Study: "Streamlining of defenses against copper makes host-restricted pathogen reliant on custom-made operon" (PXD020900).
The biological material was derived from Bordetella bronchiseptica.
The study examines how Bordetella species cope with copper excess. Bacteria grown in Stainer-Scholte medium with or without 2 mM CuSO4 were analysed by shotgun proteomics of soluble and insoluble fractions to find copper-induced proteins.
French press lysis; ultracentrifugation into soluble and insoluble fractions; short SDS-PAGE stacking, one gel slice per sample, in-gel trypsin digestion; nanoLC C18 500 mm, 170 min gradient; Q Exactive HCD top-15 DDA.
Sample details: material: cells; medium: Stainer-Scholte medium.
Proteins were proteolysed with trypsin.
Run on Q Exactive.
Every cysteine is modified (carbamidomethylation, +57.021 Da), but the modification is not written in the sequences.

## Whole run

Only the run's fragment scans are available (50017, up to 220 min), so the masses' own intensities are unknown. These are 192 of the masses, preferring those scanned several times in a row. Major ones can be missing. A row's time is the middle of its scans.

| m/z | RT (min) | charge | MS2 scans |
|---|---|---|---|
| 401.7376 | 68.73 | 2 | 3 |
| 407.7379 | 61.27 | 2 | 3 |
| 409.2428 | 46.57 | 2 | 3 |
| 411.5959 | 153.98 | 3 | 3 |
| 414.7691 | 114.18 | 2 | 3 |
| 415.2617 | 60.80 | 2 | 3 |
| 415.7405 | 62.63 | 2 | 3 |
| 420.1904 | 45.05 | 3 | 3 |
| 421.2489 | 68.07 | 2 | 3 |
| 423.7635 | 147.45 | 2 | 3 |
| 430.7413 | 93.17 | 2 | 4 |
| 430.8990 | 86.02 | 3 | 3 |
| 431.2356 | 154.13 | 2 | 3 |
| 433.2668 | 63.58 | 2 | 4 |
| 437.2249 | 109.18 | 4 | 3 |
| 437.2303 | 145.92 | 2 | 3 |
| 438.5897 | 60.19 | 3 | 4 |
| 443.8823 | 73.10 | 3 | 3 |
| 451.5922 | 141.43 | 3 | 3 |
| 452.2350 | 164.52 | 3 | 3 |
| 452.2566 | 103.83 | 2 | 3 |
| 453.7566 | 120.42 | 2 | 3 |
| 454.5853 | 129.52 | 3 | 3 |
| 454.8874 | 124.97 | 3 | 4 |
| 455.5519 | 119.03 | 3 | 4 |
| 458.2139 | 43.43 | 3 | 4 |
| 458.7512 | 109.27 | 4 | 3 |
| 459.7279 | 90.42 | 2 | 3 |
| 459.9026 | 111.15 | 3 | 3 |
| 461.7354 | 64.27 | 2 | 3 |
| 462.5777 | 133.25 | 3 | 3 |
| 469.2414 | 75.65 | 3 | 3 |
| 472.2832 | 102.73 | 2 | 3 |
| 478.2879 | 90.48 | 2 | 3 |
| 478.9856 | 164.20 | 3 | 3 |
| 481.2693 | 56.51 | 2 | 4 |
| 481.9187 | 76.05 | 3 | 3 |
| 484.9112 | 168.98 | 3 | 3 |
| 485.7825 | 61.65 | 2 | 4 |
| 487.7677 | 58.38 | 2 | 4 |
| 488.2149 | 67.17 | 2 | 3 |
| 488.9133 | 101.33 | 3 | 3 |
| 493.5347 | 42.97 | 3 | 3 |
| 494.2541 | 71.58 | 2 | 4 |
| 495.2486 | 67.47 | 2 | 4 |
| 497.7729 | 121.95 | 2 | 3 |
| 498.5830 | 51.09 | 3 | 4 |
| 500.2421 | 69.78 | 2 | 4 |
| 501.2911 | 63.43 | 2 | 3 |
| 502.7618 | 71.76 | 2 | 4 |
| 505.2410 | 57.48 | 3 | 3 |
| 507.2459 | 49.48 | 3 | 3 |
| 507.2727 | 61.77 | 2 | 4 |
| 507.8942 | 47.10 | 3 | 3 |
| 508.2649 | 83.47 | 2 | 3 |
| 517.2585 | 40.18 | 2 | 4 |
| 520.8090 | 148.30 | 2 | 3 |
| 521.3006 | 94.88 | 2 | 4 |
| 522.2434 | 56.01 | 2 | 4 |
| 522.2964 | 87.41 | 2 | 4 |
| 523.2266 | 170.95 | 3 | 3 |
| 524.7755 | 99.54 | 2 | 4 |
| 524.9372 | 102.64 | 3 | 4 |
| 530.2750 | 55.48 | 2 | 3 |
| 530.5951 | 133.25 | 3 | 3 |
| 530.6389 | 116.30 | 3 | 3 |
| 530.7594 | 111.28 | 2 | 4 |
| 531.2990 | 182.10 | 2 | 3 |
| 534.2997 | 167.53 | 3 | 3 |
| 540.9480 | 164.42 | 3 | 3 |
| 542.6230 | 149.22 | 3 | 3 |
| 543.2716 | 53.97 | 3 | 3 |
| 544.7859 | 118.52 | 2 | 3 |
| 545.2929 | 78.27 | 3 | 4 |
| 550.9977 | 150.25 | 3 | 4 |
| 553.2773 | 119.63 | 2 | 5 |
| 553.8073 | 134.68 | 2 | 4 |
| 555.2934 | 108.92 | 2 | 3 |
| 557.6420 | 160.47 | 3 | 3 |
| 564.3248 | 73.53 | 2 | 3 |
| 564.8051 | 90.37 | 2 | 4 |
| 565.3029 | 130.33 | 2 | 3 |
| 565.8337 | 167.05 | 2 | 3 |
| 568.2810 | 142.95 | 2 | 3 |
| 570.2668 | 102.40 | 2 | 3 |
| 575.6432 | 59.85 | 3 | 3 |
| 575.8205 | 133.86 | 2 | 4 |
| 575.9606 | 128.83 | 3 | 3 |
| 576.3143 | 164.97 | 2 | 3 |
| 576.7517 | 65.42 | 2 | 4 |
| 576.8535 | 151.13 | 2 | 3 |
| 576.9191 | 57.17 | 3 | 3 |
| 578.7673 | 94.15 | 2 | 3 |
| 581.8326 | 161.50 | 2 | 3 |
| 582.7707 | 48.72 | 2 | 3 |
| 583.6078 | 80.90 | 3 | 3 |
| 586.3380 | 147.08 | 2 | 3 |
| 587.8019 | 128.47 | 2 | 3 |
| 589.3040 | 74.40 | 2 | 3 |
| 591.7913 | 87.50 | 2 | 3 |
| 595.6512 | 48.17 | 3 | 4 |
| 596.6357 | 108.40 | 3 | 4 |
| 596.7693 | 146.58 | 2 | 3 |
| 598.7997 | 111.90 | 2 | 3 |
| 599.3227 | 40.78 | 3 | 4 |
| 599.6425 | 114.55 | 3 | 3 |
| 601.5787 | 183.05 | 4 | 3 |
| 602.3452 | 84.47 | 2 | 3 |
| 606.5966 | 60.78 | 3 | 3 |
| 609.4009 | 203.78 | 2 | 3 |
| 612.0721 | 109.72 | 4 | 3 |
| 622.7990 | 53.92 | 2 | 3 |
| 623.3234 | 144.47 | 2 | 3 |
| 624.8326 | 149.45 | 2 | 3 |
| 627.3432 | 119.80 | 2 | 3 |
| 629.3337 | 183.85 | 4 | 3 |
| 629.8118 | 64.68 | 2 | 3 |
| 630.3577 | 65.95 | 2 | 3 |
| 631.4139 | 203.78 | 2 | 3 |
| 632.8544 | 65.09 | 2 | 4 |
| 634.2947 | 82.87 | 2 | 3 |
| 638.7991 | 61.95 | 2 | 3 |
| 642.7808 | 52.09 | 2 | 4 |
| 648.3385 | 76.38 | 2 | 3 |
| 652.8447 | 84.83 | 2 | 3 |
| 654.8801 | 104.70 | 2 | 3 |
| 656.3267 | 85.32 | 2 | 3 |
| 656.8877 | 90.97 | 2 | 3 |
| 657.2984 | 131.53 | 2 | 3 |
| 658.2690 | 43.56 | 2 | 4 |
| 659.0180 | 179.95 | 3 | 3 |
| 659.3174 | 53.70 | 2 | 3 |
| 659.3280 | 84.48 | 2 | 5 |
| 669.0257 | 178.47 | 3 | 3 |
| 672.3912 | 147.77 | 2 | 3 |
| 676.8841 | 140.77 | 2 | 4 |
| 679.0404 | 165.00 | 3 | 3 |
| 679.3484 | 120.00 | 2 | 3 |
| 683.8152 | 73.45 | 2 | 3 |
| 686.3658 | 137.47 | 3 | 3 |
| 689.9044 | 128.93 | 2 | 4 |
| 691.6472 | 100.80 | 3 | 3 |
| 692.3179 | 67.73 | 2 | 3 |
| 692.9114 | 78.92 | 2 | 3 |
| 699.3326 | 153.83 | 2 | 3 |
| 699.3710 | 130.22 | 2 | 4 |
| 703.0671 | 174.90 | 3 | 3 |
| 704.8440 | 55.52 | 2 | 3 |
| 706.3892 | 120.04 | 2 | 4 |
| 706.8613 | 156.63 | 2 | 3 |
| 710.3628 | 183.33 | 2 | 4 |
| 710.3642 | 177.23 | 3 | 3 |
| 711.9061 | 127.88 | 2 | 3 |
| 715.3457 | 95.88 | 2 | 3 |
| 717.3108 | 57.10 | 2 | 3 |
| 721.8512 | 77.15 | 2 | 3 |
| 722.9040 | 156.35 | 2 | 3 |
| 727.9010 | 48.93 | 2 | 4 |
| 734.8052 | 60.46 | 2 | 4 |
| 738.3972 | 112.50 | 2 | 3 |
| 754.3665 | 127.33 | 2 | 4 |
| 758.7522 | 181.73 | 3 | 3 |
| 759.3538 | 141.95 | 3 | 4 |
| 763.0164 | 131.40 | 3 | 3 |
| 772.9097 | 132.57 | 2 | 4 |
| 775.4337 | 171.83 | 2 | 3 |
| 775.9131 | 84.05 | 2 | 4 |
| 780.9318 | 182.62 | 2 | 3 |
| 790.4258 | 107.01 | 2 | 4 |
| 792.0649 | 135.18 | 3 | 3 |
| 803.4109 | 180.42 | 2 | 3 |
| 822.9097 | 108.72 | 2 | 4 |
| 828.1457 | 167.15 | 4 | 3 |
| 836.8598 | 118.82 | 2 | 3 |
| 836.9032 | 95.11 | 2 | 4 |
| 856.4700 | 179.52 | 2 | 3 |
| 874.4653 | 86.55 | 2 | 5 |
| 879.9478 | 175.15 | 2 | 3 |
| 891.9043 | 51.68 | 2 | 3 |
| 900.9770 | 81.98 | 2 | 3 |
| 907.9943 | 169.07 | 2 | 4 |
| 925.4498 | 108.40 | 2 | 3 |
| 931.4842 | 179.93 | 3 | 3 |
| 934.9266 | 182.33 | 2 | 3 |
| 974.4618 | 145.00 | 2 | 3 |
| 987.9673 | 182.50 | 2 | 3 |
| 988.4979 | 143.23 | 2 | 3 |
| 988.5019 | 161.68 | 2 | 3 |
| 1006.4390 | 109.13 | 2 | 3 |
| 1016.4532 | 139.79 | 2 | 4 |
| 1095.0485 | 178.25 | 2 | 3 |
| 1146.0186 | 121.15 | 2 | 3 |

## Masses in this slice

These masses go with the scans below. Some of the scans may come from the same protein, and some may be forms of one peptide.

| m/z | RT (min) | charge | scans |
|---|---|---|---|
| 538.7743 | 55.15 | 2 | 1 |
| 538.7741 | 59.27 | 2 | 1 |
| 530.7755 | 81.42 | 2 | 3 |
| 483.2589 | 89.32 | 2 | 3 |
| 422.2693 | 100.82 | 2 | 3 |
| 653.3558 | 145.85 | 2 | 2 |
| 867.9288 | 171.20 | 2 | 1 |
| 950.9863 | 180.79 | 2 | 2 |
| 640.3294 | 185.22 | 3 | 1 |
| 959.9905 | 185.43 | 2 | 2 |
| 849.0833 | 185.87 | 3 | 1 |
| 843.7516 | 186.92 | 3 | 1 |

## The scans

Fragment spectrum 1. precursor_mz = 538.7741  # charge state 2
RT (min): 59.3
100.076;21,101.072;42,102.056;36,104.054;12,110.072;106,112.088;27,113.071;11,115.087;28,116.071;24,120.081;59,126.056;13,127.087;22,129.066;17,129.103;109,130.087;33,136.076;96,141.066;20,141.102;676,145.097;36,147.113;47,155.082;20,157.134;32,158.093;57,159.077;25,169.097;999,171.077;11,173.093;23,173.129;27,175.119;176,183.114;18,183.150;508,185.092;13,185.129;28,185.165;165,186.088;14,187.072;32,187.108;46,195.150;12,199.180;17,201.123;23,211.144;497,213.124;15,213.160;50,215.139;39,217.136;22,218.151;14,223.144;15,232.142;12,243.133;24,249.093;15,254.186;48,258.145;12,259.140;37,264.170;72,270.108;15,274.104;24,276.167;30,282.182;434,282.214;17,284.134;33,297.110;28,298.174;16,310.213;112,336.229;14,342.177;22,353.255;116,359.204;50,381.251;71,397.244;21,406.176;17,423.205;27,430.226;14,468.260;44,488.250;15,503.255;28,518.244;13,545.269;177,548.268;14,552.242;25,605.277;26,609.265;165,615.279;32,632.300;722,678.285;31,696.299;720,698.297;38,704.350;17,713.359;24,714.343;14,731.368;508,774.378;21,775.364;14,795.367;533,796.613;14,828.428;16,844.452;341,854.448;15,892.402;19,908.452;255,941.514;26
Sequence: APLVSGEM(ox)TR
Reliability: firm
From: ABC transport solute-binding protein (BB2025, A0A0H3LL49)
Fragment matches:
102.056: imm E
104.054: imm M
112.088: imm R-NH3
141.102: a2+
158.093: y1-NH3+
159.077: int GE-CO
169.097: b2+
175.119: y1+
183.150: int PL-CO
185.165: int LV-CO
187.072: int GE
187.108: int VS
211.144: int PL
213.160: int LV
254.186: a3+
259.140: y2-NH3+
264.170: b3-H2O+
274.104: int SGE
276.167: y2+
282.182: b3+
310.213: int PLV
353.255: a4+
359.204: y3-CH4SO+
381.251: b4+
397.244: int PLVS
406.176: y3-NH3+
423.205: y3+
488.250: y4-CH4SO+
503.255: y9++
545.269: y5-CH4SO+
552.242: y4+
609.265: y5+
632.300: y6-CH4SO+
678.285: y6-H2O+
696.299: y6+
731.368: y7-CH4SO+
795.367: y7+
844.452: y8-CH4SO+
908.452: y8+

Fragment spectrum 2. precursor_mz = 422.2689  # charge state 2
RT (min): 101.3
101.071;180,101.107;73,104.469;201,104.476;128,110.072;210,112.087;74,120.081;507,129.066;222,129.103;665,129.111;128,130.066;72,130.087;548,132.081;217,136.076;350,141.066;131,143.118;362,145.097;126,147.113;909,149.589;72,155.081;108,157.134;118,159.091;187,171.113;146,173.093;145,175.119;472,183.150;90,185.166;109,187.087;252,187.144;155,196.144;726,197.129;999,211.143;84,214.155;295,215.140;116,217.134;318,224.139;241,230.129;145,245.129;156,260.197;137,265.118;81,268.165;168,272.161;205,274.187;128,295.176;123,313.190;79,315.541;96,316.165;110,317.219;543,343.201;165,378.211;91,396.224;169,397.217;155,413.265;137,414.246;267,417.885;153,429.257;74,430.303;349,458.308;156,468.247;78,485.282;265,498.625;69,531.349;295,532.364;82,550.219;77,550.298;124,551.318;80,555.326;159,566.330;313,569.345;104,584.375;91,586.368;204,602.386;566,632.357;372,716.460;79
Sequence: QLATLGLK
Reliability: firm
From: ABC transport solute-binding protein (BB2025, A0A0H3LL49)
Fragment matches:
101.071: a1+
101.107: imm K
129.103: y1-H2O+
130.087: y1-NH3+
147.113: y1+
214.155: a2+
224.139: b2-H2O+
260.197: y2+
272.161: int TLG
295.176: b3-H2O+
313.190: b3+
317.219: y3+
396.224: b4-H2O+
413.265: prec-H2O++
430.303: y4+
531.349: y5+
566.330: b6-H2O+
584.375: y6-H2O+
602.386: y6+

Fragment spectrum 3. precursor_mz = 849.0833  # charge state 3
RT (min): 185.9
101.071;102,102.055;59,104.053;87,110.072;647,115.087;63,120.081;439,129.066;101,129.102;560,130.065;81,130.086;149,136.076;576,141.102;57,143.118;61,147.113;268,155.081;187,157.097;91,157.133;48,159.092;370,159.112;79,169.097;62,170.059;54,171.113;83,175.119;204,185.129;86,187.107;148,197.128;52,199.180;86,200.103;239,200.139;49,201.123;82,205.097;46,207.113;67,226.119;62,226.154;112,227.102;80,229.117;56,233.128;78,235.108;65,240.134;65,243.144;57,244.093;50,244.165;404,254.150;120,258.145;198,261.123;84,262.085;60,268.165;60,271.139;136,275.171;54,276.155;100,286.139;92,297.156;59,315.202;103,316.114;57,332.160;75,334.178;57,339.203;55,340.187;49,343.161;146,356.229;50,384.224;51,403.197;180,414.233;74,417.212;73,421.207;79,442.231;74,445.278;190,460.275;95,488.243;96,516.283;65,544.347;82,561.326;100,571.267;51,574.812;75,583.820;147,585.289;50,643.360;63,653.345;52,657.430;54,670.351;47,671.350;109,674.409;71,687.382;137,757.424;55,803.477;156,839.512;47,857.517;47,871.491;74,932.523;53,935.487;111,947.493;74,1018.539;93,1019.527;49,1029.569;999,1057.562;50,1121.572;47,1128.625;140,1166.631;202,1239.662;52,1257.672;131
Sequence: KAPGVYAPYAYDGAWNM(ox)ITAIEK
Reliability: firm
From: ABC transport solute-binding protein (BB2025, A0A0H3LL49)
Fragment matches:
102.055: imm E
104.053: imm M
129.102: y1-H2O+
130.086: y1-NH3+
136.076: imm Y
147.113: y1+
159.092: imm W
169.097: b4-NH3++
200.139: b2+
226.119: int APG
244.093: int DGA
254.150: int PGV
258.145: y2-H2O+
276.155: y2+
332.160: int YAP
334.178: int VYA
403.197: int APYA
417.212: int PGVY
460.275: y4+
561.326: y5+
670.351: b7-NH3+
674.409: y6+
687.382: b7+
871.491: y8-CH4SO+
935.487: y8+
947.493: b9+
1018.539: b10+
1057.562: y9-CH4SO+
1121.572: y9+

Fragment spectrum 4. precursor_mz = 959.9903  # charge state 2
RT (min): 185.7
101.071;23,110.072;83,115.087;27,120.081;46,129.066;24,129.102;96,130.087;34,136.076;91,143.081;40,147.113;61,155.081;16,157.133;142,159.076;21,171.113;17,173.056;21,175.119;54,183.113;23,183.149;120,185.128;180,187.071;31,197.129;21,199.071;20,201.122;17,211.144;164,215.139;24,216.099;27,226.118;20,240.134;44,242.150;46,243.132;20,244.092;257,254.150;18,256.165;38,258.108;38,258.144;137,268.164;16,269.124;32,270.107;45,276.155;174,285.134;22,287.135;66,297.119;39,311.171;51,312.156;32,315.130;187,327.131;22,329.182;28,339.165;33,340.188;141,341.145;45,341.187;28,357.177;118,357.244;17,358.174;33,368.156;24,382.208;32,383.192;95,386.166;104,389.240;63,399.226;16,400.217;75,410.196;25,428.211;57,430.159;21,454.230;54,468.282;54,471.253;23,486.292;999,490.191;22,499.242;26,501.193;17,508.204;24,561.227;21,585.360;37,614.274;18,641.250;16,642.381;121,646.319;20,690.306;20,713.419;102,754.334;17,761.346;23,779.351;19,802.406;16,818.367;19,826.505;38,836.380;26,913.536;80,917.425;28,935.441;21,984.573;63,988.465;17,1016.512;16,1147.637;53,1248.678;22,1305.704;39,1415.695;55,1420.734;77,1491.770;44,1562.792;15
Sequence: LAGDAADGTYASLAGVPLEK
Reliability: firm
From: ABC transport solute-binding protein (BB2025, A0A0H3LL49)
Fragment matches:
101.071: int AG-CO
115.087: int AA-CO
129.066: int AG
129.102: y1-H2O+
130.087: y1-NH3+
136.076: imm Y
143.081: int AA
147.113: y1+
157.133: a2+
159.076: int GT
173.056: int GD
183.113: int SL-H2O
183.149: int PL-CO
185.128: b2+
187.071: int DA
197.129: int VP
201.122: int SL
211.144: int PL
215.139: int LE-CO
242.150: b3+
243.132: int LE
244.092: int AGD
254.150: int GVP
258.108: int DAA
258.144: y2-H2O+
276.155: y2+
315.130: int AGDA
329.182: a4+
339.165: b4-H2O+
340.188: int PLE
357.177: b4+
389.240: y3+
400.217: a5+
428.211: b5+
468.282: y4-H2O+
486.292: y4+
585.360: y5+
614.274: b7+
642.381: y6+
713.419: y7+
754.334: b9-H2O+
826.505: y8+
913.536: y9+
984.573: y10+
1147.637: y11+
1248.678: y12+
1305.704: y13+
1420.734: y14+
1491.770: y15+
1562.792: y16+

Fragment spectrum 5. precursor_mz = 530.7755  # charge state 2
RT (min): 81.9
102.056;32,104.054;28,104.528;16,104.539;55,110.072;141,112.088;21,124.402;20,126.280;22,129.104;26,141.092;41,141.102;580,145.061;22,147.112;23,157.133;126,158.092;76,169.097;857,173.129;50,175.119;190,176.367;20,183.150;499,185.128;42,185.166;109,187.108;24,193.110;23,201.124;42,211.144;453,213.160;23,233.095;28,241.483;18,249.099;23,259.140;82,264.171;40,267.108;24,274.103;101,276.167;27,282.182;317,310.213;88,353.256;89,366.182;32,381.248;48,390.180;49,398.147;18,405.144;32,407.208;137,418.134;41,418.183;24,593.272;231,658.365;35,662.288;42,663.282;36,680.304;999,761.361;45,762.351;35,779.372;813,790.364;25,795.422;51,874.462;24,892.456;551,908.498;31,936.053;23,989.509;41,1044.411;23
Compared with scan 1, the neutral mass is about 16.00 Da lighter. Shared peaks include scan 1's b2+, b3+, b4+, y1+ and y2+. Shifted by that mass: scan 1's y3+ to 407.208, y5+ to 593.272, y6+ to 680.304, y7+ to 779.372, y8+ to 892.456.
Sequence: APLVSGEMTR
Reliability: firm
From: ABC transport solute-binding protein (BB2025, A0A0H3LL49)
Fragment matches:
102.056: imm E
104.054: imm M
112.088: imm R-NH3
141.102: a2+
145.061: int SG
158.092: y1-NH3+
169.097: b2+
175.119: y1+
183.150: int PL-CO
185.166: int LV-CO
187.108: int VS
211.144: int PL
213.160: int LV
233.095: int MT
259.140: y2-NH3+
264.171: b3-H2O+
274.103: int SGE
276.167: y2+
282.182: b3+
310.213: int PLV
353.256: a4+
381.248: b4+
390.180: y3-NH3+
405.144: int SGEM
407.208: y3+
593.272: y5+
662.288: y6-H2O+
663.282: y6-NH3+
680.304: y6+
761.361: y7-H2O+
762.351: y7-NH3+
779.372: y7+
892.456: y8+
989.509: y9+

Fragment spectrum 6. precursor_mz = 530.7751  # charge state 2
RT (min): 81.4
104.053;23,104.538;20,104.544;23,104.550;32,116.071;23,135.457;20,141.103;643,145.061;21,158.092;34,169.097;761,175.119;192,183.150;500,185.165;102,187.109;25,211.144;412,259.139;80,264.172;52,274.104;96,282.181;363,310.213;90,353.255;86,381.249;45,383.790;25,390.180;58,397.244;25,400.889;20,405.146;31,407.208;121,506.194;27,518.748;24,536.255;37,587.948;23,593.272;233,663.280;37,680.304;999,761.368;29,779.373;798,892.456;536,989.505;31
The same precursor as scan 5. The peaks in common include that scan's b4+, y1+, y3+, y5+, y6+, y7+, y8+ and y9+.
Sequence: APLVSGEMTR
Reliability: firm
From: ABC transport solute-binding protein (BB2025, A0A0H3LL49)
Fragment matches:
104.053: imm M
141.103: a2+
145.061: int SG
158.092: y1-NH3+
169.097: b2+
175.119: y1+
183.150: int PL-CO
187.109: int VS
211.144: int PL
259.139: y2-NH3+
264.172: b3-H2O+
274.104: int SGE
282.181: b3+
310.213: int PLV
353.255: a4+
381.249: b4+
390.180: y3-NH3+
397.244: int PLVS
405.146: int SGEM
407.208: y3+
536.255: y4+
593.272: y5+
663.280: y6-NH3+
680.304: y6+
761.368: y7-H2O+
779.373: y7+
892.456: y8+
989.505: y9+

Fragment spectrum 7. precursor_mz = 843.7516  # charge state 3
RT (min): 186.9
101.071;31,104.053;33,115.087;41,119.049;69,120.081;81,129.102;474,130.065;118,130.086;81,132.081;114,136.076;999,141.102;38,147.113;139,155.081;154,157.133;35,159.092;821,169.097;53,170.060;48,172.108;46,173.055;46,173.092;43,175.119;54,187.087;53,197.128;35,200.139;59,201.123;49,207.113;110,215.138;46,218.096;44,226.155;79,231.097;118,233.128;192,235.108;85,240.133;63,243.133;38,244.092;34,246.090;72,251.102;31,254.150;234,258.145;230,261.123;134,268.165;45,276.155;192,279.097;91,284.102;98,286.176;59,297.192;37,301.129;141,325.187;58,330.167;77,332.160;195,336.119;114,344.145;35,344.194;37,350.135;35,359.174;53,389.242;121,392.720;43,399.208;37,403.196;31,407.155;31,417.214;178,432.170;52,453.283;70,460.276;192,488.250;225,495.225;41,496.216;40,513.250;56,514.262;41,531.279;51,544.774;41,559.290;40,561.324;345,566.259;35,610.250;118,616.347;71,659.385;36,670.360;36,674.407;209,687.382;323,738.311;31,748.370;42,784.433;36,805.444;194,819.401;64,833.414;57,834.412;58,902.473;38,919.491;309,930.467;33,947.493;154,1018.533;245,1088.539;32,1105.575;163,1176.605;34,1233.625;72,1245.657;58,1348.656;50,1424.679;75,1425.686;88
Compared with scan 3, the neutral mass is about 16.00 Da lighter. Shared peaks include scan 3's b7+, b9+, b10+, y1+, y2+, y4+, y5+ and y6+. Moved by the same mass: that scan's y8+ to 919.491, y9+ to 1105.575.
Sequence: KAPGVYAPYAYDGAWNMITAIEK
Reliability: firm
From: ABC transport solute-binding protein (BB2025, A0A0H3LL49)
Fragment matches:
104.053: imm M
129.102: y1-H2O+
130.086: y1-NH3+
136.076: imm Y
147.113: y1+
155.081: int PG
159.092: imm W
169.097: b4-NH3++
173.055: int DG
173.092: int TA
197.128: int IT-H2O
200.139: b2+
207.113: int YA-CO
215.138: int IT
218.096: int NM-CO
233.128: int PY-CO
235.108: int YA
243.133: int IE
244.092: int DGA
246.090: int NM
251.102: int YD-CO
254.150: int PGV
258.145: y2-H2O+
261.123: int PY
268.165: int ITA-H2O
276.155: y2+
279.097: int YD
286.176: int ITA
297.192: b3+
301.129: int WN
325.187: int APGV
332.160: int YAP
336.119: int YDG
344.194: b7++
350.135: int AYD
359.174: int NMI
389.242: y3+
392.720: b8++
403.196: int APYA
407.155: int AYDG
417.214: int PGVY
432.170: int WNM
453.283: b5+
460.276: y4+
488.250: int PGVYA
495.225: int YAPY
544.774: y9-NH3++
561.324: y5+
610.250: int PYAYD
616.347: b6+
659.385: a7+
670.360: b7-NH3+
674.407: y6+
687.382: b7+
784.433: b8+
805.444: y7+
919.491: y8+
930.467: b9-NH3+
947.493: b9+
1018.533: b10+
1105.575: y9+
1176.605: y10+
1233.625: y11+
1348.656: y12+
1424.679: b14+
1425.686: b14+ iso1

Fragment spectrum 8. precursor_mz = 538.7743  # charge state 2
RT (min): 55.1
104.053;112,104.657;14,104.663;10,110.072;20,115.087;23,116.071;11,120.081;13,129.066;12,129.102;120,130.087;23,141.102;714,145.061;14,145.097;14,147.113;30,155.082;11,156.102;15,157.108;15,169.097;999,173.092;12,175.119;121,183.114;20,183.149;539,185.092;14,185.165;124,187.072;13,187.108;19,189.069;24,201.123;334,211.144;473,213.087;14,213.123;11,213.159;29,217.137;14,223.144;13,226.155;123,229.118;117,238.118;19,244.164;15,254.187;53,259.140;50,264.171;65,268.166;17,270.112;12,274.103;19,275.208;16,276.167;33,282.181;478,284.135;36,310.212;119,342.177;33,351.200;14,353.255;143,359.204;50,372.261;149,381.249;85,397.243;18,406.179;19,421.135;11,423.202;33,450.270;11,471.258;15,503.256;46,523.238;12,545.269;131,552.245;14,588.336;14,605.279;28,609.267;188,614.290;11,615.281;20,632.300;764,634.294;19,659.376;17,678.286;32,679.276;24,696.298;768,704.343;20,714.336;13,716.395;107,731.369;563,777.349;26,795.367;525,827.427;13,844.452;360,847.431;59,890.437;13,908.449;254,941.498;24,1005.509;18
The same precursor as scan 1, but 4 min earlier. Recurring here: scan 1's y2+, y3+, y4+, y5+, y6+, y7+, y8+ and y9++.
Sequence: APLVSGEM(ox)TR
Reliability: firm
From: ABC transport solute-binding protein (BB2025, A0A0H3LL49)
Fragment matches:
104.053: imm M
141.102: a2+
145.061: int SG
157.108: y1-H2O+
169.097: b2+
175.119: y1+
183.149: int PL-CO
185.165: int LV-CO
187.072: int GE
187.108: int VS
211.144: int PL
213.159: int LV
254.187: a3+
259.140: y2-NH3+
264.171: b3-H2O+
274.103: int SGE
276.167: y2+
282.181: b3+
310.212: int PLV
353.255: a4+
359.204: y3-CH4SO+
381.249: b4+
397.243: int PLVS
406.179: y3-NH3+
423.202: y3+
450.270: b5-H2O+
471.258: y9-CH4SO++
503.256: y9++
545.269: y5-CH4SO+
552.245: y4+
609.267: y5+
632.300: y6-CH4SO+
678.286: y6-H2O+
679.276: y6-NH3+
696.298: y6+
731.369: y7-CH4SO+
777.349: y7-H2O+
795.367: y7+
844.452: y8-CH4SO+
890.437: y8-H2O+
908.449: y8+
1005.509: y9+

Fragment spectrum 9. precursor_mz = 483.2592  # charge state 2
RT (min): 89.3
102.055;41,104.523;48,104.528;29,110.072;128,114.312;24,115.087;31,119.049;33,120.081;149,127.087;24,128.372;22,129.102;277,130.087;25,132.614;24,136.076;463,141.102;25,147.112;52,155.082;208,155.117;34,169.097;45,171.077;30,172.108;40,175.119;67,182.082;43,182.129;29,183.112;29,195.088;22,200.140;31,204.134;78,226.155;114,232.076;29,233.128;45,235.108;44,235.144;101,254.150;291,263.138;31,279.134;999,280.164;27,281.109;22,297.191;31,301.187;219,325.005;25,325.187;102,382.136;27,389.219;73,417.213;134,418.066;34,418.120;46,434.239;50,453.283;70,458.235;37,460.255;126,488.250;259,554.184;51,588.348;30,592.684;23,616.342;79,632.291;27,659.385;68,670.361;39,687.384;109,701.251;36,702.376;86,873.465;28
Compared with scan 7, this peptide measures about 1563.73 Da lighter. Shared peaks include scan 7's b2+, b3+, b5+, b6+ and b7+.
Sequence: KAPGVYAPY
Reliability: firm
From: ABC transport solute-binding protein (BB2025, A0A0H3LL49)
Fragment matches:
136.076: imm Y
169.097: b4-NH3++
182.082: y1+
182.129: b2-H2O+
183.112: b2-NH3+
200.140: b2+
254.150: int PGV
279.134: y2+
280.164: b3-NH3+
297.191: b3+
325.187: int APGV
417.213: int PGVY
453.283: b5+
488.250: int PGVYA
588.348: a6+
616.342: b6+
659.385: a7+
670.361: b7-NH3+
687.384: b7+

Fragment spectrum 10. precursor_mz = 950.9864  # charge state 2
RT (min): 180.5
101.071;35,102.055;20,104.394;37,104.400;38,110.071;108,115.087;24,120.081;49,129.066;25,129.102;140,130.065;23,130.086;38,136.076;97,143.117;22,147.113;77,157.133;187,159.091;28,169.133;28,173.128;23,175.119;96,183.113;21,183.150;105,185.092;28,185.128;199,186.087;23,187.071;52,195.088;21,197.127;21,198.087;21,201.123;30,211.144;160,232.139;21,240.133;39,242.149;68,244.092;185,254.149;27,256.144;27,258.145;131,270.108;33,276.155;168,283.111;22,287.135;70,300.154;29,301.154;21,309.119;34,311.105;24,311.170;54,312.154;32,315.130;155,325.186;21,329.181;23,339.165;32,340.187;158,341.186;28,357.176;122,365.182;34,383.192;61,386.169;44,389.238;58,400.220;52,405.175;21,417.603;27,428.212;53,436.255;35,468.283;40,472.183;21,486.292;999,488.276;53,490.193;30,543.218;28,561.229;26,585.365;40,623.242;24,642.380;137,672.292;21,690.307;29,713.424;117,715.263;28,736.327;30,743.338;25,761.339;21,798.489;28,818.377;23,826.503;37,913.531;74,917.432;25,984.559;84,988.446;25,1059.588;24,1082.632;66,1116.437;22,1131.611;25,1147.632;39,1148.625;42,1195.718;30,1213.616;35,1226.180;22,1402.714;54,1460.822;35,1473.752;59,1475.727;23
Relative to scan 4, the neutral mass is about 18.01 Da lighter. The peaks in common include scan 4's y3+, y4+, y5+, y6+, y7+, y8+, y9+ and y11+. Shifted by that mass: scan 4's y14+ to 1402.714, y15+ to 1473.752.
Sequence: LAGDAAD(-h2o)GTYASLAGVPLEK
Reliability: fair
Runners-up: LAGDAADGT(-h2o)YASLAGVPLEK, speculative
Localization is not certain.
From: ABC transport solute-binding protein (BB2025, A0A0H3LL49)
Fragment matches for the leading candidate:
101.071: int AG-CO
102.055: imm E
129.066: int AG
129.102: y1-H2O+
130.086: y1-NH3+
136.076: imm Y
147.113: y1+
157.133: a2+
169.133: int VP-CO
173.128: int SL-CO
183.113: int SL-H2O
183.150: int PL-CO
185.128: b2+
187.071: int DA
197.127: int VP
201.123: int SL
211.144: int PL
242.149: b3+
244.092: int AGD
254.149: int GVP
258.145: y2-H2O+
276.155: y2+
315.130: int AGDA
325.186: int AGVP
329.181: a4+
339.165: b4-H2O+
340.187: int PLE
357.176: b4+
389.238: y3+
400.220: a5+
428.212: b5+
468.283: y4-H2O+
486.292: y4+
585.365: y5+
642.380: y6+
713.424: y7+
736.327: b9-H2O+
826.503: y8+
913.531: y9+
1147.632: y11+
1402.714: y14+
1473.752: y15+

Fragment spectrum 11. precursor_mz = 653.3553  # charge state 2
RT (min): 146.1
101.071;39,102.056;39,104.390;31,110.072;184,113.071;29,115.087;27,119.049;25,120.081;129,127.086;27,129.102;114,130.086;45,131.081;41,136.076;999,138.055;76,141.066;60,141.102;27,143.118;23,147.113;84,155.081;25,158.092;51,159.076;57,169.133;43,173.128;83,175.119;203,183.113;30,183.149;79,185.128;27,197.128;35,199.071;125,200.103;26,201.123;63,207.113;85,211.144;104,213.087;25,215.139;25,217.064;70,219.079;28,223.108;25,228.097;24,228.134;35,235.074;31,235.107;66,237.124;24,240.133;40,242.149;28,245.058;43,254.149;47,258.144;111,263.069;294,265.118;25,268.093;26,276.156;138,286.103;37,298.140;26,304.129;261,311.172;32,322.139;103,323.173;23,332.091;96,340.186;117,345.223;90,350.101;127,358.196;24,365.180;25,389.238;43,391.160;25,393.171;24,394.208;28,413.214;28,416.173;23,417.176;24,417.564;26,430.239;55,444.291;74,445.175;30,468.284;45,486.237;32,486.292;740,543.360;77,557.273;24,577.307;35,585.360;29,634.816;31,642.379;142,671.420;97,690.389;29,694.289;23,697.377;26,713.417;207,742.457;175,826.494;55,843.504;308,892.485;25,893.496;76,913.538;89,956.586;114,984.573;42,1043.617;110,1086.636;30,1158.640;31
Compared with scan 4, the neutral mass is about 613.27 Da lighter. The peaks in common include that scan's y3+, y4+, y5+, y6+, y7+, y8+, y9+ and y10+.
Sequence: GTYASLAGVPLEK
Reliability: firm
From: ABC transport solute-binding protein (BB2025, A0A0H3LL49)
Fragment matches:
102.056: imm E
129.102: y1-H2O+
130.086: y1-NH3+
131.081: a2+
136.076: imm Y
141.066: b2-H2O+
147.113: y1+
159.076: b2+
169.133: int VP-CO
173.128: int SL-CO
183.113: int SL-H2O
183.149: int PL-CO
185.128: int LA
197.128: int VP
201.123: int SL
207.113: int YA-CO
211.144: int PL
228.134: int AGV
235.107: int YA
237.124: int TY-CO
242.149: int LAG
254.149: int GVP
258.144: y2-H2O+
265.118: int TY
276.156: y2+
304.129: b3-H2O+
322.139: b3+
340.186: int PLE
365.180: a4+
389.238: y3+
393.171: b4+
468.284: y4-H2O+
486.292: y4+
585.360: y5+
642.379: y6+
713.417: y7+
826.494: y8+
913.538: y9+
984.573: y10+

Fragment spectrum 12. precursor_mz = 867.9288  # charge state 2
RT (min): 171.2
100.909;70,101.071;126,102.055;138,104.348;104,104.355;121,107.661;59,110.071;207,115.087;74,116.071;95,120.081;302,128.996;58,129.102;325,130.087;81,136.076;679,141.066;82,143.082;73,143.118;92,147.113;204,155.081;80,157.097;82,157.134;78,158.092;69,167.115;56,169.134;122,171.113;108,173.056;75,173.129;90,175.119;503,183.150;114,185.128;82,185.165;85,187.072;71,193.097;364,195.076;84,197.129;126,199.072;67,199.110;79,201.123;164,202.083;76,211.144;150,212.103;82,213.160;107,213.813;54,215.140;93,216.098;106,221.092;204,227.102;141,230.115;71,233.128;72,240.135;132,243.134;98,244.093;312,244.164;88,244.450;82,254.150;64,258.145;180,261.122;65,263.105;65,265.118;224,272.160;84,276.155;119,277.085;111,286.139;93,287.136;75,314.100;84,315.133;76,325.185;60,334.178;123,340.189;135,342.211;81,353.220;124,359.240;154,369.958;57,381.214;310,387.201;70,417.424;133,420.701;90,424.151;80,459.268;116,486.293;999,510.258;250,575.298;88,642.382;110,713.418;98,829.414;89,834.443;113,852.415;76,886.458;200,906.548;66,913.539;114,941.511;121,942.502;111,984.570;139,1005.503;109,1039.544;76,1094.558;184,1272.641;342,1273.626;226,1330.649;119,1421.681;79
Against scan 4, the neutral mass is about 184.12 Da lighter. Shared peaks include scan 4's y1+, y2+, y4+, y6+, y7+, y9+ and y10+. Moved by the same mass: scan 4's b4+ to 173.056 (b2+ here), b5+ to 244.093 (b3+ here).
Sequence: GDAADGTYASLAGVPLEK
Reliability: firm
From: ABC transport solute-binding protein (BB2025, A0A0H3LL49)
Fragment matches:
102.055: imm E
129.102: y1-H2O+
130.087: y1-NH3+
136.076: imm Y
147.113: y1+
173.056: b2+
216.098: a3+
244.093: b3+
254.150: int GVP
258.145: y2-H2O+
272.160: int ASL
276.155: y2+
287.136: a4+
315.133: b4+
325.185: int AGVP
340.189: int PLE
486.293: y4+
642.382: y6+
713.418: y7+
913.539: y9+
984.570: y10+

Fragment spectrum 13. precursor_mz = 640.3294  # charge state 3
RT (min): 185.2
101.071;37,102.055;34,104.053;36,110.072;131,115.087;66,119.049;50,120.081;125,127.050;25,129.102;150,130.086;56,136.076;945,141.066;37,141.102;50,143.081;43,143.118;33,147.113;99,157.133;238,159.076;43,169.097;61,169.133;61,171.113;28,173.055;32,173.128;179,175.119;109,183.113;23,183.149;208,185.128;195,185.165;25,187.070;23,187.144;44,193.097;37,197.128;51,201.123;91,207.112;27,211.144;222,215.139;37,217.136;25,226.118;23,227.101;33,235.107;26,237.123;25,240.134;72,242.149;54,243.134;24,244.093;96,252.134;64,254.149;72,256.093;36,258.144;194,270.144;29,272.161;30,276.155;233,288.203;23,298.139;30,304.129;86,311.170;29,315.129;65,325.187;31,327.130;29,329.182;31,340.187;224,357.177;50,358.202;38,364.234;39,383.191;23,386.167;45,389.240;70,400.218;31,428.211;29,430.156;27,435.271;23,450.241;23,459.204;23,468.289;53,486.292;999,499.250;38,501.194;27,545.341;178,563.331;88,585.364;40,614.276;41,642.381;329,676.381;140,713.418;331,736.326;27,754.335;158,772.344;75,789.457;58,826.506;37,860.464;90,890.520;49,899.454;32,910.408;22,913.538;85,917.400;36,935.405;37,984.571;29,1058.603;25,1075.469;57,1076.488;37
The same neutral mass as scan 4, in a different charge state and at about the same time. Recurring here: scan 4's y3+, y4+, y5+, y6+, y7+, y8+, y9+ and y10+.
Sequence: LAGDAADGTYASLAGVPLEK
Reliability: firm
From: ABC transport solute-binding protein (BB2025, A0A0H3LL49)
Fragment matches:
102.055: imm E
115.087: int AA-CO
129.102: y1-H2O+
130.086: y1-NH3+
136.076: imm Y
141.066: int GT-H2O
143.081: int AA
147.113: y1+
157.133: a2+
159.076: int GT
169.133: int VP-CO
173.055: int GD
173.128: int SL-CO
183.113: int SL-H2O
183.149: int PL-CO
185.128: b2+
187.070: int DA
197.128: int VP
201.123: int SL
207.112: int YA-CO
211.144: int PL
215.139: int LE-CO
235.107: int YA
242.149: b3+
243.134: int LE
244.093: int AGD
254.149: int GVP
258.144: y2-H2O+
272.161: int ASL
276.155: y2+
315.129: int AGDA
325.187: int AGVP
329.182: a4+
340.187: int PLE
357.177: b4+
389.240: y3+
400.218: a5+
428.211: b5+
486.292: y4+
499.250: b6+
585.364: y5+
614.276: b7+
642.381: y6+
713.418: y7+
754.335: b9-H2O+
772.344: b9+
826.506: y8+
913.538: y9+
917.400: b10-H2O+
935.405: b10+
984.571: y10+
1075.469: b12-H2O+

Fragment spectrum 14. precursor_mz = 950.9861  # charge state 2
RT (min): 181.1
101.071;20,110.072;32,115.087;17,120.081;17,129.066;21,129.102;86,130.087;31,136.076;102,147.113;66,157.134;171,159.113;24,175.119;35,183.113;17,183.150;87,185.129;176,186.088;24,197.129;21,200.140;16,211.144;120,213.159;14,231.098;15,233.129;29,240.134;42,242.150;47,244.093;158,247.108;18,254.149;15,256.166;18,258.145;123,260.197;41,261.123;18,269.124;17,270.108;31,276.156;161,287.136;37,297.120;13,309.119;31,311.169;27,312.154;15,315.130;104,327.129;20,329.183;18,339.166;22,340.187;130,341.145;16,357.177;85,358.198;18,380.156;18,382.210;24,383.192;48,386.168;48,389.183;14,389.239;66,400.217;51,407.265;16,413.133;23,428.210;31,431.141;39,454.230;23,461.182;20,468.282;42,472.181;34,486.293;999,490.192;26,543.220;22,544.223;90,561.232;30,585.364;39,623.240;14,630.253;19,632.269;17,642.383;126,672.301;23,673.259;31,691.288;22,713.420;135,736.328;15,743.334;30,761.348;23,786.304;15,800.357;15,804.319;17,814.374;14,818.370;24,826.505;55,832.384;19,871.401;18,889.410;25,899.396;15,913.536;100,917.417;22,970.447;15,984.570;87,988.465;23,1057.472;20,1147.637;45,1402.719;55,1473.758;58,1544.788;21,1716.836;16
Compared with scan 4, this peptide measures about 18.01 Da lighter. Shared peaks include that scan's y4+, y5+, y6+, y7+, y8+, y9+, y10+ and y11+. Shifted by that mass: that scan's y14+ to 1402.719, y15+ to 1473.758, y16+ to 1544.788.
Sequence: LAGDAAD(-h2o)GTYASLAGVPLEK
Reliability: fair
Runners-up: LAGDAADGT(-h2o)YASLAGVPLEK, speculative
Localization is not certain.
From: ABC transport solute-binding protein (BB2025, A0A0H3LL49)
Fragment matches for the leading candidate:
101.071: int AG-CO
129.066: int AG
129.102: y1-H2O+
130.087: y1-NH3+
136.076: imm Y
147.113: y1+
157.134: a2+
183.150: int PL-CO
185.129: b2+
197.129: int VP
211.144: int PL
242.150: b3+
244.093: int AGD
254.149: int GVP
258.145: y2-H2O+
276.156: y2+
297.120: int AAD(-h2o)G
315.130: int AGDA
327.129: int AD(-h2o)GT
329.183: a4+
339.166: b4-H2O+
340.187: int PLE
357.177: b4+
389.239: y3+
400.217: a5+
428.210: b5+
468.282: y4-H2O+
486.293: y4+
585.364: y5+
642.383: y6+
713.420: y7+
736.328: b9-H2O+
826.505: y8+
899.396: b10-H2O+
913.536: y9+
984.570: y10+
1147.637: y11+
1402.719: y14+
1473.758: y15+
1544.788: y16+
1716.836: y18+

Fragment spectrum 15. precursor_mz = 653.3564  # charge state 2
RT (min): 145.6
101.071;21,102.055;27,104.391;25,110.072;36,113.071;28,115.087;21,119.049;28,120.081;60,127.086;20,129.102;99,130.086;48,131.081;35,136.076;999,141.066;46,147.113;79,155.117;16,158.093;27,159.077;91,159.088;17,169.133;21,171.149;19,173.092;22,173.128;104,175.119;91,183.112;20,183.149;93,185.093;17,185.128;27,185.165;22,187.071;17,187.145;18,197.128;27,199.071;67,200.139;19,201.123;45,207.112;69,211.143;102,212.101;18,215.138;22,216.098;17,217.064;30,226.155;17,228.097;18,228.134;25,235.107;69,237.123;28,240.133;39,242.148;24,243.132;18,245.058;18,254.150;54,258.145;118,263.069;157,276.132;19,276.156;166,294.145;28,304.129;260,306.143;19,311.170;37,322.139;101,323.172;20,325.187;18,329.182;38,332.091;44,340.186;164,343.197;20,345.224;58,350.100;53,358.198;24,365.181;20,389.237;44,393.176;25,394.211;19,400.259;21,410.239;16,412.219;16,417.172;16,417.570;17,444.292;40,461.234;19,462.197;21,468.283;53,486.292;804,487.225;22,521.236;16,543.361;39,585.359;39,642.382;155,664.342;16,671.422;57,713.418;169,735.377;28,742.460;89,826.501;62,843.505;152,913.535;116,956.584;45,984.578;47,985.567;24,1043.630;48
Same precursor as scan 11. Shared peaks include that scan's y3+, y4+, y5+, y6+, y7+, y8+, y9+ and y10+.
Sequence: GTYASLAGVPLEK
Reliability: firm
From: ABC transport solute-binding protein (BB2025, A0A0H3LL49)
Fragment matches:
102.055: imm E
129.102: y1-H2O+
130.086: y1-NH3+
131.081: a2+
136.076: imm Y
141.066: b2-H2O+
147.113: y1+
159.077: b2+
169.133: int VP-CO
173.128: int SL-CO
183.112: int SL-H2O
183.149: int PL-CO
185.128: int LA
197.128: int VP
201.123: int SL
207.112: int YA-CO
211.143: int PL
215.138: int LE-CO
228.134: int AGV
235.107: int YA
242.148: int LAG
243.132: int LE
254.150: int GVP
258.145: y2-H2O+
276.156: y2+
294.145: a3+
304.129: b3-H2O+
322.139: b3+
325.187: int AGVP
329.182: int SLAG
340.186: int PLE
343.197: int ASLA
365.181: a4+
389.237: y3+
393.176: b4+
462.197: b5-H2O+
468.283: y4-H2O+
486.292: y4+
585.359: y5+
642.382: y6+
713.418: y7+
826.501: y8+
913.535: y9+
984.578: y10+

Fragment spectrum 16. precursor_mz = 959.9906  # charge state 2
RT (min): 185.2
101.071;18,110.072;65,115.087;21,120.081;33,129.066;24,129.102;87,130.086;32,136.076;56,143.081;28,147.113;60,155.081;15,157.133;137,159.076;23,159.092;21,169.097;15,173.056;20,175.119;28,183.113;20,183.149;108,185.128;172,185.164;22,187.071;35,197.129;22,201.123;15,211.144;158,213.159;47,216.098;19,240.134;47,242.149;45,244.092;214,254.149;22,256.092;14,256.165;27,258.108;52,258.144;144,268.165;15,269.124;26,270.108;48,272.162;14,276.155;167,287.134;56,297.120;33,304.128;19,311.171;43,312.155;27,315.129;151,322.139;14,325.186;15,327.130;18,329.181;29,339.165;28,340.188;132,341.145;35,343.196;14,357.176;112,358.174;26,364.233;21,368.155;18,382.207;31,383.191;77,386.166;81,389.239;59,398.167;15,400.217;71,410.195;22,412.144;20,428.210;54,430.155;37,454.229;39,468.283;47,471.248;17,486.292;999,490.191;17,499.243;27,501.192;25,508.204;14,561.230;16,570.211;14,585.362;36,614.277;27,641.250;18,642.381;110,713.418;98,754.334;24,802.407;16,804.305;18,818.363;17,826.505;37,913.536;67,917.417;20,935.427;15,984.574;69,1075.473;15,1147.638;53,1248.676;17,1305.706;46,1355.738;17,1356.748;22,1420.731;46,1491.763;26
The same neutral mass as scan 13, in a different charge state and at about the same time. Recurring here: scan 13's y3+, y4+, y5+, y6+, y7+, y8+, y9+ and y10+.
Sequence: LAGDAADGTYASLAGVPLEK
Reliability: firm
From: ABC transport solute-binding protein (BB2025, A0A0H3LL49)
Fragment matches:
101.071: int AG-CO
115.087: int AA-CO
129.066: int AG
129.102: y1-H2O+
130.086: y1-NH3+
136.076: imm Y
143.081: int AA
147.113: y1+
157.133: a2+
159.076: int GT
173.056: int GD
183.113: int SL-H2O
183.149: int PL-CO
185.128: b2+
187.071: int DA
197.129: int VP
201.123: int SL
211.144: int PL
242.149: b3+
244.092: int AGD
254.149: int GVP
258.108: int DAA
258.144: y2-H2O+
272.162: int ASL
276.155: y2+
304.128: int GTY-H2O
315.129: int AGDA
322.139: int GTY
325.186: int AGVP
329.181: a4+
339.165: b4-H2O+
340.188: int PLE
343.196: int ASLA
357.176: b4+
389.239: y3+
400.217: a5+
428.210: b5+
468.283: y4-H2O+
486.292: y4+
585.362: y5+
614.277: b7+
642.381: y6+
713.418: y7+
754.334: b9-H2O+
826.505: y8+
913.536: y9+
984.574: y10+
1075.473: b12-H2O+
1147.638: y11+
1248.676: y12+
1305.706: y13+
1420.731: y14+
1491.763: y15+

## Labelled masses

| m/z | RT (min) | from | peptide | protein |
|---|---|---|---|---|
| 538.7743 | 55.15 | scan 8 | APLVSGEM(ox)TR | ABC transport solute-binding protein (A0A0H3LL49) |
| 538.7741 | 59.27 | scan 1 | APLVSGEM(ox)TR | ABC transport solute-binding protein (A0A0H3LL49) |
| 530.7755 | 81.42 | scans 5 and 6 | APLVSGEMTR | ABC transport solute-binding protein (A0A0H3LL49) |
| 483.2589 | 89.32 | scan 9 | KAPGVYAPY | ABC transport solute-binding protein (A0A0H3LL49) |
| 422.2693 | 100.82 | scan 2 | QLATLGLK | ABC transport solute-binding protein (A0A0H3LL49) |
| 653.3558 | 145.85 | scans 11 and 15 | GTYASLAGVPLEK | ABC transport solute-binding protein (A0A0H3LL49) |
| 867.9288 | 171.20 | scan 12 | GDAADGTYASLAGVPLEK | ABC transport solute-binding protein (A0A0H3LL49) |
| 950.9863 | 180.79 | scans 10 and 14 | LAGDAAD(-h2o)GTYASLAGVPLEK (site uncertain) | ABC transport solute-binding protein (A0A0H3LL49) |
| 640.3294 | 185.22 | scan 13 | LAGDAADGTYASLAGVPLEK | ABC transport solute-binding protein (A0A0H3LL49) |
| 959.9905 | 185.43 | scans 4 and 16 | LAGDAADGTYASLAGVPLEK | ABC transport solute-binding protein (A0A0H3LL49) |
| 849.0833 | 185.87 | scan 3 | KAPGVYAPYAYDGAWNM(ox)ITAIEK | ABC transport solute-binding protein (A0A0H3LL49) |
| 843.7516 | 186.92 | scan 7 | KAPGVYAPYAYDGAWNMITAIEK | ABC transport solute-binding protein (A0A0H3LL49) |

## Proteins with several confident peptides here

- Scans 1, 2, 3, 4, 5, 6, 7, 8, 9, 10, 11, 12, 13, 14, 15 and 16: 7 peptides of ABC transport solute-binding protein (BB2025, A0A0H3LL49). These scans cover residues 239-256, 263-282 and 299-321 of its 381 residues.